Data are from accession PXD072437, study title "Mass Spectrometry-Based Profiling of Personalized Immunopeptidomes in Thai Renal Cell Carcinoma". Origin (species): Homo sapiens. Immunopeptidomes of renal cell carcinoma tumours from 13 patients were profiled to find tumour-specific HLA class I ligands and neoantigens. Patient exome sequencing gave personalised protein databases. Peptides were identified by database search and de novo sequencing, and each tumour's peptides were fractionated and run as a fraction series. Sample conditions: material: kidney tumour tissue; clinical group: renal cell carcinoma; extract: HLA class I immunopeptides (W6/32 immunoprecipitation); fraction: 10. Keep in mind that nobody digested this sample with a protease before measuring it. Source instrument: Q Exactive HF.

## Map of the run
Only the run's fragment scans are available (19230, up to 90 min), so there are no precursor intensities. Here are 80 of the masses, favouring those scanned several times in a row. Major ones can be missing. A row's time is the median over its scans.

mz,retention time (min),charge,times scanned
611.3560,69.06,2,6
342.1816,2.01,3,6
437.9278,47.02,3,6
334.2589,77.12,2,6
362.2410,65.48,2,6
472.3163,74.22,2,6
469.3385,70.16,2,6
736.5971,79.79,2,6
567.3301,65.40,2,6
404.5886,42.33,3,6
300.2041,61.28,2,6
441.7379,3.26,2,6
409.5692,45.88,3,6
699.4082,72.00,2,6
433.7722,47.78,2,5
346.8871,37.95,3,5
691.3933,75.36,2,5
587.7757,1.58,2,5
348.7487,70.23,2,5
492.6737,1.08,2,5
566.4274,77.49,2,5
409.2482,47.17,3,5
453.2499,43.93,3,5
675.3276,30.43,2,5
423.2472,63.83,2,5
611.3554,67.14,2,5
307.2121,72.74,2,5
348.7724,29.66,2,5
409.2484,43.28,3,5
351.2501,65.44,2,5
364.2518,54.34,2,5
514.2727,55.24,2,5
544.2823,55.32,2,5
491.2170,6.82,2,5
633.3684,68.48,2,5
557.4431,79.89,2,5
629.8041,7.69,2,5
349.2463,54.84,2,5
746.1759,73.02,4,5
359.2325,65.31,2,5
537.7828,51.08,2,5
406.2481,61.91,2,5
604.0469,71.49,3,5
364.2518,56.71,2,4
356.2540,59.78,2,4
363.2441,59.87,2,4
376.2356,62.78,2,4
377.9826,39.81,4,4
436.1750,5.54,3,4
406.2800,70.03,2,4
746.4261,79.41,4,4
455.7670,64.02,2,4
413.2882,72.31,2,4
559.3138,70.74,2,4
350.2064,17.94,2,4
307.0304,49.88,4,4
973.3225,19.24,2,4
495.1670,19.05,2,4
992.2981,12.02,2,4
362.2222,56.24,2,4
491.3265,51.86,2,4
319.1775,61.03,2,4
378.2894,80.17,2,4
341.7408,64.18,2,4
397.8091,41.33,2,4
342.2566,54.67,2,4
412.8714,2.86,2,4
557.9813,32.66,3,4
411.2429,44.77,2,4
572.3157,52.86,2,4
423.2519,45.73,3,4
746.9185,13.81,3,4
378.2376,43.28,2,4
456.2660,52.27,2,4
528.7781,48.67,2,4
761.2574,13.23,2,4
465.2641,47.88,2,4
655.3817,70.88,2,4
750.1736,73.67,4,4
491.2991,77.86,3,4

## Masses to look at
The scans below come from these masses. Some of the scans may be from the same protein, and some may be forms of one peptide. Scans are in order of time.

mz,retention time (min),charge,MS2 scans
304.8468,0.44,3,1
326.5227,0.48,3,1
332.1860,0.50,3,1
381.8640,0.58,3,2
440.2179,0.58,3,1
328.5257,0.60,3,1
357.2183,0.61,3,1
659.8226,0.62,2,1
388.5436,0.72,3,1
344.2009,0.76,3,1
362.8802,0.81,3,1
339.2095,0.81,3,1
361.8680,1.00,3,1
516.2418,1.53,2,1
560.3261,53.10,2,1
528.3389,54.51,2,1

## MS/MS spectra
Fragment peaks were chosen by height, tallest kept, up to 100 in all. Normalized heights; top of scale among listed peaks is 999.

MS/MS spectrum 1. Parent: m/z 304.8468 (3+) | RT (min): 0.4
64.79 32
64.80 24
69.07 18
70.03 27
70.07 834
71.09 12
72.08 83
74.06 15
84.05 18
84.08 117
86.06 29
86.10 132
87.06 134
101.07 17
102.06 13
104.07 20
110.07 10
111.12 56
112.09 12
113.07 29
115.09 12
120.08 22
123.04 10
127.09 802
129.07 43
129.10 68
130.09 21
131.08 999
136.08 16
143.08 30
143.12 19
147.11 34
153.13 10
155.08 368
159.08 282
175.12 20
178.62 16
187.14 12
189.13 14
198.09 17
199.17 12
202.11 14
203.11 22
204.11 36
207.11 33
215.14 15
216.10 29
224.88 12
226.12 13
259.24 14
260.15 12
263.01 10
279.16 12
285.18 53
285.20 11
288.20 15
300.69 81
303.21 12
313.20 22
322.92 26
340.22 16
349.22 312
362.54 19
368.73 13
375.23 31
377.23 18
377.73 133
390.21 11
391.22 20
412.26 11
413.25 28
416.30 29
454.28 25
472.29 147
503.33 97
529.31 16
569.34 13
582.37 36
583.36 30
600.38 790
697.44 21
Peak assignments: y1 +K 147.11 | y1 2+ 74.06 | y2 +R 303.21 | y3 +L 416.30 | y4 +S 503.33 | y5 +P 600.38 | y5 2+ 300.69 | y6 +P 697.44 | y6 2+ 349.22 | y7 2+ +G 377.73 | y8 2+ +A 413.25 | b2 +SA 159.08 | b3 +G 216.10 | y1-H2O 129.10 | y1-NH3 130.09 | y2-H2O 285.20 | y5-H2O 582.37 | y5-NH3 583.36 | y6-H2O 2+ 340.22 | y7-H2O 2+ 368.73 | b3-H2O 198.09 | a2 131.08 | internal AG-CO 101.07 | internal GP-CO 127.09 | internal AG 129.07 | internal GP 155.08 | internal AGP 226.12 | internal PSLR 454.28 | immonium P 70.07 | immonium K-NH3 84.08 | immonium L/I 86.10 | immonium R-NH3 112.09
Interpretation: SAGPPSLRK
Assignment confidence: almost certain, 99%
Competing matches: -
From: Zinc finger MYM-type protein 4 (ZMYM4, Q5VZL5)

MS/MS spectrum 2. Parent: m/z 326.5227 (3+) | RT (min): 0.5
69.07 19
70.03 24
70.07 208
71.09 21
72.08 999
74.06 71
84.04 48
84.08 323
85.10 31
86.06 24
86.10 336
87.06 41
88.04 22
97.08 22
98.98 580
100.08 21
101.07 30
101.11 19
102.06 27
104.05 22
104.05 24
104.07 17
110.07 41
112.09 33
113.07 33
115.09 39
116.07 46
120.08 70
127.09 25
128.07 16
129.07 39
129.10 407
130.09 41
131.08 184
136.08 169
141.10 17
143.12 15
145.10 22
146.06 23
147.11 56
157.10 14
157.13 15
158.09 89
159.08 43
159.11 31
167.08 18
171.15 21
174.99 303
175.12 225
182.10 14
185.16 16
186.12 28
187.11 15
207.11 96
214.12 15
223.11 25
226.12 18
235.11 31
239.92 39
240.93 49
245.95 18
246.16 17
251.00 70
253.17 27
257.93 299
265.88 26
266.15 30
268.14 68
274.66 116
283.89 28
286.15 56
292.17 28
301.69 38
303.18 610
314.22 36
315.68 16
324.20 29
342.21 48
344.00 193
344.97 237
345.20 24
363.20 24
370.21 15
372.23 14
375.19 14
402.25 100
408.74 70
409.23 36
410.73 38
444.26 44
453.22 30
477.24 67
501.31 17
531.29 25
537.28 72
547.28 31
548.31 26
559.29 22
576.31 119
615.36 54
Peak assignments: y1 +R 175.12 | y2 +A 246.16 | y3 +G 303.18 | y4 +V 402.25 | y5 +V 501.31 | y6 +N 615.36 | y7 2+ +K 372.23 | b2 +AY 235.11 | b3 +K 363.20 | b3 2+ 182.10 | b4 +N 477.24 | b5 +V 576.31 | y1-NH3 158.09 | y3-NH3 286.15 | b5-NH3 559.29 | a2 207.11 | internal KNV 342.21 | internal NVVG 370.21 | immonium V 72.08 | immonium K-NH3 84.08 | immonium N 87.06 | immonium K 101.11 | immonium R-NH3 112.09 | immonium Y 136.08
Interpretation: AYKNVVGAR
Assignment confidence: almost certain, 99%
Competing matches: -
From: 14-3-3 protein eta (YWHAH, Q04917) (or a close relative)

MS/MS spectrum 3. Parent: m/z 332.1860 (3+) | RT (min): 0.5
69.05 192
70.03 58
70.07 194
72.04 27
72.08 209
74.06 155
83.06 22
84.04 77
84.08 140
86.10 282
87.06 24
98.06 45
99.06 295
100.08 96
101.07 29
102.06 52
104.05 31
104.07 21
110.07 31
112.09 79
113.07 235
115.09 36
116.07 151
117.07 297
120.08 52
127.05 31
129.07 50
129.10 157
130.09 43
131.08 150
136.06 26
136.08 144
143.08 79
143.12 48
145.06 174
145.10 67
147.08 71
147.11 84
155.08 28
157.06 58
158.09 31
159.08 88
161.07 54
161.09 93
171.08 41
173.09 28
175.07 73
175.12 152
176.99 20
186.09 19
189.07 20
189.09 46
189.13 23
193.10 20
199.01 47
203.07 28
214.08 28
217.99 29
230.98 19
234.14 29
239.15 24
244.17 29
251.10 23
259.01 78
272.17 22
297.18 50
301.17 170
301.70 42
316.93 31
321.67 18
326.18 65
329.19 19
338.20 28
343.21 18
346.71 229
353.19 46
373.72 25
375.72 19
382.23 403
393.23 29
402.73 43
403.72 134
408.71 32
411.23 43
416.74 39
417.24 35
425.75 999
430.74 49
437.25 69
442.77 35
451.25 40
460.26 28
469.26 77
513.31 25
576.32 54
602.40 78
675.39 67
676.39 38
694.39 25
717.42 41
Peak assignments: y1 +R 175.12 | y3 +VY 437.25 | y4 2+ +R 297.18 | y5 2+ +V 346.71 | y6 2+ +A 382.23 | y7 2+ +S 425.75 | y8 2+ +S 469.26 | b2 +GS 145.06 | y1-NH3 158.09 | y4-NH3 576.32 | y5-NH3 675.39 | y5-NH3 2+ 338.20 | y6-NH3 2+ 373.72 | y7-H2O 2+ 416.74 | y7-NH3 2+ 417.24 | y8-H2O 2+ 460.26 | b2-H2O 127.05 | b3-H2O 214.08 | a2 117.07 | precursor-H2O 3+ 326.18 | immonium V 72.08 | immonium R-NH3 112.09 | immonium Y 136.08
Interpretation: GSSAVRVYR
Assignment confidence: almost certain, 99%
Competing matches: -
From: Interferon regulatory factor 1 (IRF1, P10914)

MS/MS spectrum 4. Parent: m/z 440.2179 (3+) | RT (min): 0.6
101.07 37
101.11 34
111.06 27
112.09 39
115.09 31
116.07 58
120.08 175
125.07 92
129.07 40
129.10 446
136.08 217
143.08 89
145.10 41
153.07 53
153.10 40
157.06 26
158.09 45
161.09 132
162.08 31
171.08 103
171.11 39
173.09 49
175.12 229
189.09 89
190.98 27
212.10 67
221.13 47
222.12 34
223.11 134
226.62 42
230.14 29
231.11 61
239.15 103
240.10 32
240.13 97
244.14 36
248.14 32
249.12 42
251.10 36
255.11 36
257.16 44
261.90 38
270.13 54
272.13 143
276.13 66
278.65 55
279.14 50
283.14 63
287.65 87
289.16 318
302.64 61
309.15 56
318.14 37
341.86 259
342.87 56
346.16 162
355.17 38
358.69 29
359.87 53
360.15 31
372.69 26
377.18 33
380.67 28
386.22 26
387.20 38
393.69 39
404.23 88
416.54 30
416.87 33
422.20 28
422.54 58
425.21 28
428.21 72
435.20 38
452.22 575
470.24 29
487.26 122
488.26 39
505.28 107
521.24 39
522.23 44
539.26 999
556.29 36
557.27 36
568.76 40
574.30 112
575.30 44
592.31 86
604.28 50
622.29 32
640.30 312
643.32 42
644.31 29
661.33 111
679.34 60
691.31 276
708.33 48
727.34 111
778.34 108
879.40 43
Peak assignments: y1 +R 175.12 | y2 +N 289.16 | y3 +Y 452.22 | y3 2+ 226.62 | y4 +S 539.26 | y4 2+ 270.13 | y5 +T 640.30 | y6 +S 727.34 | b2 +KQ 257.16 | b3 +F 404.23 | b4 +T 505.28 | b5 +S 592.31 | b6 +S 679.34 | y1-NH3 158.09 | y2-NH3 272.13 | y3-NH3 435.20 | y4-H2O 521.24 | y4-NH3 522.23 | y5-H2O 622.29 | y6-H2O 2+ 355.17 | b2-H2O 239.15 | b2-NH3 240.13 | b2-H2O 2+ 120.08 | b3-H2O 386.22 | b3-NH3 387.20 | b4-H2O 487.26 | b4-H2O 2+ 244.14 | b5-H2O 574.30 | b5-H2O 2+ 287.65 | b6-H2O 661.33 | b8-H2O 2+ 425.21 | a1 101.11 | internal TS-CO 161.09 | internal TS-H2O 171.08 | internal TS 189.09 | internal FT-CO 221.13 | internal SY-CO 223.11 | internal FT-H2O 231.11 | internal QF-CO 248.14 | internal FT 249.12 | internal SY 251.10 | internal QF 276.13 | internal QFT 377.18 | immonium Q 101.07 | immonium R-NH3 112.09 | immonium Y 136.08
Interpretation: KQFTSSTSYNR
Assignment confidence: almost certain, 99%
Competing matches: -
From: Fibrinogen alpha chain (FGA, P02671)

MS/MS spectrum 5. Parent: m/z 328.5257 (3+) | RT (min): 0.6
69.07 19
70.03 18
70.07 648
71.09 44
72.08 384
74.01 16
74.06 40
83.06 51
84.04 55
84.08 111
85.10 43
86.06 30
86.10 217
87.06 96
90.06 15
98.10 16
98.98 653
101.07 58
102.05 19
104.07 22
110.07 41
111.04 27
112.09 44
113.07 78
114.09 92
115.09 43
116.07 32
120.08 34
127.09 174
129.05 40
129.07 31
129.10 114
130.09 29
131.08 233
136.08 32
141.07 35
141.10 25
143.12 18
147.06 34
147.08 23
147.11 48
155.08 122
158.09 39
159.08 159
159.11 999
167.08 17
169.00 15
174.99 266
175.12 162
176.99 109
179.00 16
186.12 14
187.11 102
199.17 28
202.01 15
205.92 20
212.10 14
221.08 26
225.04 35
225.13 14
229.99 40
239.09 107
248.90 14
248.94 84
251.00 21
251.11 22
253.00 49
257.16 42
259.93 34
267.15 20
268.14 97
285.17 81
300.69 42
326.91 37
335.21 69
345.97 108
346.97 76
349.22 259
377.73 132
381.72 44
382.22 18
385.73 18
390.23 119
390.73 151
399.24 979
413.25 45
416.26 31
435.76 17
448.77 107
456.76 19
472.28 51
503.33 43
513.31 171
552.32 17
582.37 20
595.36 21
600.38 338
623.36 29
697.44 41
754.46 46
Relative to scan 1, the neutral mass is about 71.04 Da heavier. Shared peaks include that scan's y1 2+, y4, y5, y5 2+, y6, y6 2+, y7 2+ and y8 2+.
Peak assignments: y1 +K 147.11 | y1 2+ 74.06 | y4 +SLR 503.33 | y5 +P 600.38 | y5 2+ 300.69 | y6 +P 697.44 | y6 2+ 349.22 | y7 +G 754.46 | y7 2+ 377.73 | y8 2+ +A 413.25 | y9 2+ +S 456.76 | b2 +AS 159.08 | y1-H2O 129.10 | y1-NH3 130.09 | y5-H2O 582.37 | b2-H2O 141.07 | b3-H2O 212.10 | a2 131.08 | immonium P 70.07 | immonium K-NH3 84.08 | immonium L/I 86.10 | immonium R-NH3 112.09
Interpretation: ASAGPPSLRK
Assignment confidence: almost certain, 99%
Competing matches: -
From: Zinc finger MYM-type protein 4 (ZMYM4, Q5VZL5)

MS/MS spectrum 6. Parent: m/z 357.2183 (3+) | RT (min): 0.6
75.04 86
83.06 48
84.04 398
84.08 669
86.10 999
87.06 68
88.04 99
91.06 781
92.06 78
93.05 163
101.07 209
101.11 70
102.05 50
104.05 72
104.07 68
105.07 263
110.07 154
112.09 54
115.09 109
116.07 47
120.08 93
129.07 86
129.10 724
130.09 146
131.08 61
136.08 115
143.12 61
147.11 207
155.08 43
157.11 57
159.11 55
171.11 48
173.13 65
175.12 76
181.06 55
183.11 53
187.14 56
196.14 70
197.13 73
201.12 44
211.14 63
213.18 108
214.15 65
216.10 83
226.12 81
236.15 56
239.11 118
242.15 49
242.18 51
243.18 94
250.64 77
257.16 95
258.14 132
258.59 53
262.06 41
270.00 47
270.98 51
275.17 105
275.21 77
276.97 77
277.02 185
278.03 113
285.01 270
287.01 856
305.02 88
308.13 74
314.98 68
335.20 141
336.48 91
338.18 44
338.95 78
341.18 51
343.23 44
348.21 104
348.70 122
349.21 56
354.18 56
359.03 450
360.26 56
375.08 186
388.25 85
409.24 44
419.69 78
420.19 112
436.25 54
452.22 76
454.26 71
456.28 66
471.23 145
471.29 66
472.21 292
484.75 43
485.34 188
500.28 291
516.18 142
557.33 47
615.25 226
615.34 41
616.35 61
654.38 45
Peak assignments: y1 +K 147.11 | y2 +Q 275.17 | y4 +PQ 500.28 | y4 2+ 250.64 | b3 +KTI 343.23 | b4 +Q 471.29 | b4 2+ 236.15 | y1-H2O 129.10 | y1-NH3 130.09 | y2-H2O 257.16 | y2-NH3 258.14 | b4-NH3 454.26 | a1 101.11 | immonium Q-NH3 84.04 | immonium K-NH3 84.08 | immonium L/I 86.10 | immonium Q 101.07
Interpretation: KTIQVPQQK
Assignment confidence: about even, 45%
Competing matches: -
From: Polymerase delta-interacting protein 3 (POLDIP3, Q9BY77), if the peptide is right

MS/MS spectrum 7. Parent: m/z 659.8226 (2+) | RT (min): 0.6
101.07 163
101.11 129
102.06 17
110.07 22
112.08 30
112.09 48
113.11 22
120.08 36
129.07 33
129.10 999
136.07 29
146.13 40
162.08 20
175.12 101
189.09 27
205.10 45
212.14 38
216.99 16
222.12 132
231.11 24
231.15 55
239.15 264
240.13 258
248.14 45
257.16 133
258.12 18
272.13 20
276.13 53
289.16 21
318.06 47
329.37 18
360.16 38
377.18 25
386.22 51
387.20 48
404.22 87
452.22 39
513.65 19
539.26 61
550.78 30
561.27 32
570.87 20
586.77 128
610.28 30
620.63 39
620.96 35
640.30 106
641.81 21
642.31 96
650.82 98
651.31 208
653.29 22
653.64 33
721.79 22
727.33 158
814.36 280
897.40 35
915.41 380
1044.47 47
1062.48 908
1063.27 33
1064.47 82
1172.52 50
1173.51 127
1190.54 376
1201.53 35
The same neutral mass as scan 4, in a different charge state and at about the same time. Recurring here: that scan's b2, b3, y1, y2, y3, y4, y5 and y6.
Peak assignments: y1 +R 175.12 | y2 +N 289.16 | y3 +Y 452.22 | y4 +S 539.26 | y5 +T 640.30 | y6 +S 727.33 | y7 +S 814.36 | y8 +T 915.41 | y9 +F 1062.48 | y10 +Q 1190.54 | b2 +KQ 257.16 | b3 +F 404.22 | y2-NH3 272.13 | y8-H2O 897.40 | y9-H2O 1044.47 | y10-H2O 1172.52 | y10-NH3 1173.51 | y10-H2O 2+ 586.77 | b2-H2O 239.15 | b2-NH3 240.13 | b3-H2O 386.22 | b3-NH3 387.20 | a1 101.11 | precursor-H2O 2+ 650.82 | precursor-NH3 2+ 651.31 | internal TS 189.09 | internal QF-CO 248.14 | internal QF 276.13 | immonium Q 101.07 | immonium R-NH3 112.09 | immonium F 120.08 | immonium Y 136.07
Interpretation: KQFTSSTSYNR
Assignment confidence: almost certain, 99%
Competing matches: -
From: Fibrinogen alpha chain (FGA, P02671)

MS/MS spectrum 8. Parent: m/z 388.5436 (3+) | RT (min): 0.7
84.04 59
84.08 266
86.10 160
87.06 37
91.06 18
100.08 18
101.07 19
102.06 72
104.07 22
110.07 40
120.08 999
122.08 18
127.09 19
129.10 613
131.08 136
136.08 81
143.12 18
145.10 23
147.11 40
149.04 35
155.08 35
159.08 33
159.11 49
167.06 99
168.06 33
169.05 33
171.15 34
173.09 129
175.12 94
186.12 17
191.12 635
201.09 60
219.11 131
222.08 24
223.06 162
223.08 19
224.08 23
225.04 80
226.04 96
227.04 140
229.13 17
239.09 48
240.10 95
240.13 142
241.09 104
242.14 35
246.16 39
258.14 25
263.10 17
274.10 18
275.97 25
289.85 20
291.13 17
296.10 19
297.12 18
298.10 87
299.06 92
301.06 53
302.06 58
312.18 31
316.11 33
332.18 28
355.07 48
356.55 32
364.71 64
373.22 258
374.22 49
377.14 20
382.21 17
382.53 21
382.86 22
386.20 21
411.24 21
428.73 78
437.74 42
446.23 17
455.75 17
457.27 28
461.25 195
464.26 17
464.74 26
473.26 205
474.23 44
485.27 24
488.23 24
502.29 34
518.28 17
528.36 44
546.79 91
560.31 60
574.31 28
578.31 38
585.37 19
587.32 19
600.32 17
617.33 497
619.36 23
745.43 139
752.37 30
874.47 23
Peak assignments: nothing assigned
Interpretation: no peptide assigned

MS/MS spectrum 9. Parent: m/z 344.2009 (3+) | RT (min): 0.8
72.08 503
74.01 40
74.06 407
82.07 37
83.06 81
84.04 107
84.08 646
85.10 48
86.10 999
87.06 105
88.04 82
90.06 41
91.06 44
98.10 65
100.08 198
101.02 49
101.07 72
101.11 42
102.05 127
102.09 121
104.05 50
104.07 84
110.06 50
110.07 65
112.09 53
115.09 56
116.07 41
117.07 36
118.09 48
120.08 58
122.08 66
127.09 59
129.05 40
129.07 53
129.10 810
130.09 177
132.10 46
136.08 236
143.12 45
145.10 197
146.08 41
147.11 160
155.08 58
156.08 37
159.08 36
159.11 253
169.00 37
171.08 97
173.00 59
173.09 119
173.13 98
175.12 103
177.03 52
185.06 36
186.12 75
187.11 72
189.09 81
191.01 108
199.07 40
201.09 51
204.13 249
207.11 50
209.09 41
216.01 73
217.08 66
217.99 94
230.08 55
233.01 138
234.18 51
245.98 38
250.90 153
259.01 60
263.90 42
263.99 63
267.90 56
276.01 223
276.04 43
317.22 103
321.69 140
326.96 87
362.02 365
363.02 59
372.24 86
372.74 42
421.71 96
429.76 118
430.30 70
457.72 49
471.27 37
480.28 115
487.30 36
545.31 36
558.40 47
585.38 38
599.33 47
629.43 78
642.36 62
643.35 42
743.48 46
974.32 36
Peak assignments: y1 +K 147.11 | y1 2+ 74.06 | y2 +G 204.13 | y3 +I 317.22 | y3 2+ 159.11 | y4 +I 430.30 | y5 +K 558.40 | y6 +A 629.43 | y7 +N 743.48 | y7 2+ 372.24 | y8 2+ +D 429.76 | y9 2+ +T 480.28 | b2 +AT 173.09 | y1-H2O 129.10 | y1-NH3 130.09 | y2-H2O 186.12 | y2-NH3 187.11 | y9-H2O 2+ 471.27 | b2-H2O 155.08 | a2 145.10 | immonium K-NH3 84.08 | immonium L/I 86.10 | immonium N 87.06 | immonium D 88.04 | immonium K 101.11
Interpretation: ATDNAKIIGK
Assignment confidence: almost certain, 99%
Competing matches: -
From: DNA repair protein REV1 (REV1, Q9UBZ9)

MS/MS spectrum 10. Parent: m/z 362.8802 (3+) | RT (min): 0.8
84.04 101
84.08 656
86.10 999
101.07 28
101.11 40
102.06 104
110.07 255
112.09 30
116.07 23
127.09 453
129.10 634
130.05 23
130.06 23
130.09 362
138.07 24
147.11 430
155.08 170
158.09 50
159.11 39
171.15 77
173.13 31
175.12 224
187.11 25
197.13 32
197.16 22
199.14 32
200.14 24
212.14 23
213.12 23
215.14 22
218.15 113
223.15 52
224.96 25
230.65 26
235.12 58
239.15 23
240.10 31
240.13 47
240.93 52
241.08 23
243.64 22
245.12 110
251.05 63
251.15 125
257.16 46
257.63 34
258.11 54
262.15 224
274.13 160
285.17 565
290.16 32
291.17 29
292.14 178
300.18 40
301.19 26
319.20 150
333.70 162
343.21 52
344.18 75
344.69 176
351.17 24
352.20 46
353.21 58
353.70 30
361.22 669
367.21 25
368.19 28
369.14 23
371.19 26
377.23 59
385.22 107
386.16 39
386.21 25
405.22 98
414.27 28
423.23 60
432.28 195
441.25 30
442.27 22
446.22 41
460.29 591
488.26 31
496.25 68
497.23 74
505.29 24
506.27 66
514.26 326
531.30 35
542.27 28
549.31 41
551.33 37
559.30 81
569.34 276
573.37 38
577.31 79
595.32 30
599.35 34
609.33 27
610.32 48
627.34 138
Peak assignments: y1 +R 175.12 | y2 +S 262.15 | y3 +V 361.22 | y4 +V 460.29 | y4 2+ 230.65 | y5 +I 573.37 | b2 +KQ 257.16 | b3 +Q 385.22 | b4 +E 514.26 | b4 2+ 257.63 | b5 +I 627.34 | y1-NH3 158.09 | y2-NH3 245.12 | y3-H2O 343.21 | y4-H2O 442.27 | b2-H2O 239.15 | b2-NH3 240.13 | b3-H2O 367.21 | b3-NH3 368.19 | b4-H2O 496.25 | b4-NH3 497.23 | b5-H2O 609.33 | b5-NH3 610.32 | a1 101.11 | a5 599.35 | internal QEI 371.19 | internal QQE 386.16 | immonium E-H2O 84.04 | immonium K-NH3 84.08 | immonium L/I 86.10 | immonium Q 101.07 | immonium E 102.06 | immonium R-NH3 112.09
Interpretation: KQQEIVVSR
Assignment confidence: almost certain, 99%
Competing matches: -
From: Splicing factor 3B subunit 3 (SF3B3, Q15393)

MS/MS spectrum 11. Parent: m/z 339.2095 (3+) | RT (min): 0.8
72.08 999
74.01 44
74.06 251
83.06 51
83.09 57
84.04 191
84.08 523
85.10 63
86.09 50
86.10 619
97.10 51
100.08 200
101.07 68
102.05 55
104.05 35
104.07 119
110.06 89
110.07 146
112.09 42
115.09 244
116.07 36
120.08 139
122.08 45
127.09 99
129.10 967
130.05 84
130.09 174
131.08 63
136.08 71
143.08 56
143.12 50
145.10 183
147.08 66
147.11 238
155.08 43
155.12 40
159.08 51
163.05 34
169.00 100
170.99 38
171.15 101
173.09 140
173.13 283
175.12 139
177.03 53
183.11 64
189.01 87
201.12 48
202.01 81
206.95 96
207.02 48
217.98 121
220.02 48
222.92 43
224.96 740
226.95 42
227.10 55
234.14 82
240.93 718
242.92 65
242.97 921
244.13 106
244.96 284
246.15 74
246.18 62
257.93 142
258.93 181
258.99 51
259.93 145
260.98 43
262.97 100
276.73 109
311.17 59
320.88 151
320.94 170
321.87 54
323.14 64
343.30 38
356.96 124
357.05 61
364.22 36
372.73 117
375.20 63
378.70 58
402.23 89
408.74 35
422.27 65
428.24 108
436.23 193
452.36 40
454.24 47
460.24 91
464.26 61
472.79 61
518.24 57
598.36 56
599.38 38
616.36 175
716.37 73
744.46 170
Peak assignments: y1 +K 147.11 | y1 2+ 74.06 | y2 +V 246.18 | y5 +EQI 616.36 | y6 +K 744.46 | y6 2+ 372.73 | y7 2+ +V 422.27 | y8 2+ +T 472.79 | b2 +AT 173.09 | y1-H2O 129.10 | y1-NH3 130.09 | y5-H2O 598.36 | y6-NH3 2+ 364.22 | b2-H2O 155.08 | a2 145.10 | immonium V 72.08 | immonium E-H2O 84.04 | immonium K-NH3 84.08 | immonium L/I 86.10 | immonium Q 101.07 | immonium E 102.05
Interpretation: ATVKEQIVK
Assignment confidence: almost certain, 99%
Competing matches: -
From: Conserved oligomeric Golgi complex subunit 6 (COG6, Q9Y2V7)

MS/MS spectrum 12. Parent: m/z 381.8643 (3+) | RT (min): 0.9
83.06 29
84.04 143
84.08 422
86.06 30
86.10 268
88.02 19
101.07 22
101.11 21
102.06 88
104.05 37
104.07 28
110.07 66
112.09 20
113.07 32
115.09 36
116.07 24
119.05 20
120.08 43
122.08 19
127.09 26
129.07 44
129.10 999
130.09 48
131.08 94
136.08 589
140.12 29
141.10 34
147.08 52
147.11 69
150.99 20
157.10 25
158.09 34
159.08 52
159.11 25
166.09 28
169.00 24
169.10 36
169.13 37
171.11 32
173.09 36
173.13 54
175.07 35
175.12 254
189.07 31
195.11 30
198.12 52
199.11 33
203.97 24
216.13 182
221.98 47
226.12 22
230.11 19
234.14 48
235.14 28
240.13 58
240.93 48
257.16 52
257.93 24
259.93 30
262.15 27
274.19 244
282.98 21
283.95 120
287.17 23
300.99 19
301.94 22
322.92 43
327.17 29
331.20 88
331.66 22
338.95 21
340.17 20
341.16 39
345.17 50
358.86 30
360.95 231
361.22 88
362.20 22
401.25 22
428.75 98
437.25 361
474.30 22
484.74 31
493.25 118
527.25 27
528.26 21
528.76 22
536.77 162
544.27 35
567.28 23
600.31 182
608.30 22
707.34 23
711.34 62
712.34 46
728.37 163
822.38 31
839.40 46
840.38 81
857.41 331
Peak assignments: y1 +R 175.12 | y2 +V 274.19 | y3 +Y 437.25 | y4 +Y 600.31 | y5 +Q 728.37 | y6 +E 857.41 | y7 2+ +K 493.25 | y8 2+ +S 536.77 | b2 +AS 159.08 | b3 +K 287.17 | b5 +EQ 544.27 | b6 +Y 707.34 | y1-NH3 158.09 | y2-NH3 257.16 | y5-NH3 711.34 | y6-H2O 839.40 | y6-NH3 840.38 | y7-NH3 2+ 484.74 | y8-NH3 2+ 528.26 | b5-NH3 527.25 | a2 131.08 | internal SKE-H2O 327.17 | internal SKE 345.17 | immonium E-H2O 84.04 | immonium K-NH3 84.08 | immonium Q 101.07 | immonium K 101.11 | immonium E 102.06 | immonium R-NH3 112.09 | immonium Y 136.08 | y8-NH3 2+ isotope 528.76
Interpretation: ASKEQYYVR
Assignment confidence: almost certain, 99%
Competing matches: -
From: Protein bicaudal D homolog 2 (BICD2, Q8TD16)

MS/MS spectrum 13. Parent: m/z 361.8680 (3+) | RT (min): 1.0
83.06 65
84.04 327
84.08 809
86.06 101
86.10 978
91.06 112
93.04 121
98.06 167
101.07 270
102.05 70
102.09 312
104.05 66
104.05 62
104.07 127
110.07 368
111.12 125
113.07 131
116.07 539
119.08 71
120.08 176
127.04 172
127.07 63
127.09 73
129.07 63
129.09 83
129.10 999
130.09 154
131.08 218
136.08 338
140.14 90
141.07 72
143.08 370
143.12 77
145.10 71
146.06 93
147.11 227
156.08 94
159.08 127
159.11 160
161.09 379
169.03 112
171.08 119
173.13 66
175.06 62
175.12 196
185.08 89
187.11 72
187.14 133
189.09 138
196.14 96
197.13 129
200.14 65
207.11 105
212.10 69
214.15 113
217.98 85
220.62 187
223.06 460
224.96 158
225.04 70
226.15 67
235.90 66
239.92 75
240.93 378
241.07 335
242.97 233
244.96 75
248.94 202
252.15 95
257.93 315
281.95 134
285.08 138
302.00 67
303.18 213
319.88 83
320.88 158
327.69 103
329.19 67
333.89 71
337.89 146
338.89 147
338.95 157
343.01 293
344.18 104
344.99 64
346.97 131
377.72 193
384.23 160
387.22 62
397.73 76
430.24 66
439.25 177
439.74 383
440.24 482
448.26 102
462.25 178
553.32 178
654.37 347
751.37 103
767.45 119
Peak assignments: y1 +R 175.12 | y2 +Q 303.18 | y3 +H 440.24 | y3 2+ 220.62 | y4 +I 553.32 | y5 +T 654.37 | y5 2+ 327.69 | y6 +L 767.45 | y6 2+ 384.23 | y7 2+ +Q 448.26 | b2 +ST 189.09 | y7-H2O 2+ 439.25 | y7-NH3 2+ 439.74 | b2-H2O 171.08 | a2 161.09 | immonium Q-NH3 84.04 | immonium L/I 86.10 | immonium Q 101.07 | immonium H 110.07
Interpretation: STQLTIHQR
Assignment confidence: almost certain, 99%
Competing matches: -
From: Zinc finger protein 7 (ZNF7, P17097)

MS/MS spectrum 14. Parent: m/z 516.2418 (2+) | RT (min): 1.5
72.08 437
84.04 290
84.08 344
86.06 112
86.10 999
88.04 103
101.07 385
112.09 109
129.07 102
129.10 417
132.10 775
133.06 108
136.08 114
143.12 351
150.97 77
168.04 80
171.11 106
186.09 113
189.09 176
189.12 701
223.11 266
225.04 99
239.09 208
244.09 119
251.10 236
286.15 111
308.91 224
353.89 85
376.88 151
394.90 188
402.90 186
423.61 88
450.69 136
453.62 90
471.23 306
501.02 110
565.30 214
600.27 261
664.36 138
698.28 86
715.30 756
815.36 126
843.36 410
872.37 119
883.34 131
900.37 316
Peak assignments: y1 +L 132.10 | y2 +G 189.12 | b2 +RE 286.15 | b4 +GQ 471.23 | b5 +E 600.27 | b6 +D 715.30 | b7 +Q 843.36 | b8 +G 900.37 | b8 2+ 450.69 | y2-H2O 171.11 | b6-NH3 698.28 | b8-NH3 883.34 | a7 815.36 | internal GQ 186.09 | internal DQ 244.09 | immonium E-H2O 84.04 | immonium L/I 86.10 | immonium D 88.04 | immonium Q 101.07 | immonium R-NH3 112.09
Interpretation: REGQEDQGL
Assignment confidence: highly likely, 90%
Competing matches: -
From: Polypyrimidine tract-binding protein 1 (PTBP1, P26599) (or a close relative)

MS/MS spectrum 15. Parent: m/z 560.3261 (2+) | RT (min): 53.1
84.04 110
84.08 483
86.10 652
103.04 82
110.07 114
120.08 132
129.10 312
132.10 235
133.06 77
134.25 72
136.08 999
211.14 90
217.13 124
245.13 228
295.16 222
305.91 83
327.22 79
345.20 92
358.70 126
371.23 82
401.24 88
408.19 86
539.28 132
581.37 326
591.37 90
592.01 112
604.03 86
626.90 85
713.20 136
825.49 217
Peak assignments: y1 +L 132.10 | y2 +Y 295.16 | y4 +PF 539.28 | b3 +KEI 371.23 | b5 +PI 581.37 | b7 +PF 825.49 | internal IP 211.14 | internal PF-CO 217.13 | internal PF 245.13 | internal PFY 408.19 | immonium E-H2O 84.04 | immonium K-NH3 84.08 | immonium L/I 86.10 | immonium F 120.08 | immonium Y 136.08
Interpretation: KEIPIPFYL
Assignment confidence: highly likely, 95%
Competing matches: -
From: Scavenger receptor class B member 1 (SCARB1, Q8WTV0)

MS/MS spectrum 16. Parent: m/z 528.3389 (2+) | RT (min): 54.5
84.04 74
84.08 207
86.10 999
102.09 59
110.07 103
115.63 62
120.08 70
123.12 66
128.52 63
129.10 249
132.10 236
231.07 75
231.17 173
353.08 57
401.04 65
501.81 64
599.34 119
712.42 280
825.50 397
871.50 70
Peak assignments: y1 +L 132.10 | y2 +V 231.17 | b5 599.34 | b6 +L 712.42 | b7 +L 825.50 | immonium E-H2O 84.04 | immonium K-NH3 84.08 | immonium L/I 86.10
Interpretation: KEELVLLVL
Assignment confidence: almost certain, 98%
Competing matches: -
From: E3 ubiquitin-protein ligase rififylin (RFFL, Q8WZ73)

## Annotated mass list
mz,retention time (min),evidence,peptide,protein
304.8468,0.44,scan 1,SAGPPSLRK,ZMYM4
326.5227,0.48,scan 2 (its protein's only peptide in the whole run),AYKNVVGAR,YWHAH (or a close relative) (rests on one peptide)
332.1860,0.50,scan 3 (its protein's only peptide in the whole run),GSSAVRVYR,IRF1 (rests on one peptide)
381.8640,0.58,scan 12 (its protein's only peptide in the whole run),ASKEQYYVR,BICD2 (rests on one peptide)
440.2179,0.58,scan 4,KQFTSSTSYNR,FGA
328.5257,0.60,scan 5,ASAGPPSLRK,ZMYM4
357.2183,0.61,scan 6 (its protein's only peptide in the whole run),KTIQVPQQK (only a guess),"POLDIP3, if the peptide is right (rests on one peptide)"
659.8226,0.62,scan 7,KQFTSSTSYNR,FGA
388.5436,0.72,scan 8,no label,-
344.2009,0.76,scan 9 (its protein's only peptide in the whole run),ATDNAKIIGK,REV1 (rests on one peptide)
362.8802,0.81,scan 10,KQQEIVVSR,SF3B3
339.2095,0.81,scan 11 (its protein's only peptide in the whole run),ATVKEQIVK,COG6 (rests on one peptide)
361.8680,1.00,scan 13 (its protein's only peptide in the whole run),STQLTIHQR,ZNF7 (rests on one peptide)
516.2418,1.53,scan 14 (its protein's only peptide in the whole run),REGQEDQGL,PTBP1 (or a close relative) (rests on one peptide)
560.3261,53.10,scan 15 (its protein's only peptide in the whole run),KEIPIPFYL,SCARB1 (rests on one peptide)
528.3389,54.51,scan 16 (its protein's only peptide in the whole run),KEELVLLVL,RFFL (rests on one peptide)

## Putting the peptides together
- Scans 1 and 5: 2 peptides of Zinc finger MYM-type protein 4 (ZMYM4, Q5VZL5). These scans cover residues 871-880 of its 1548 residues.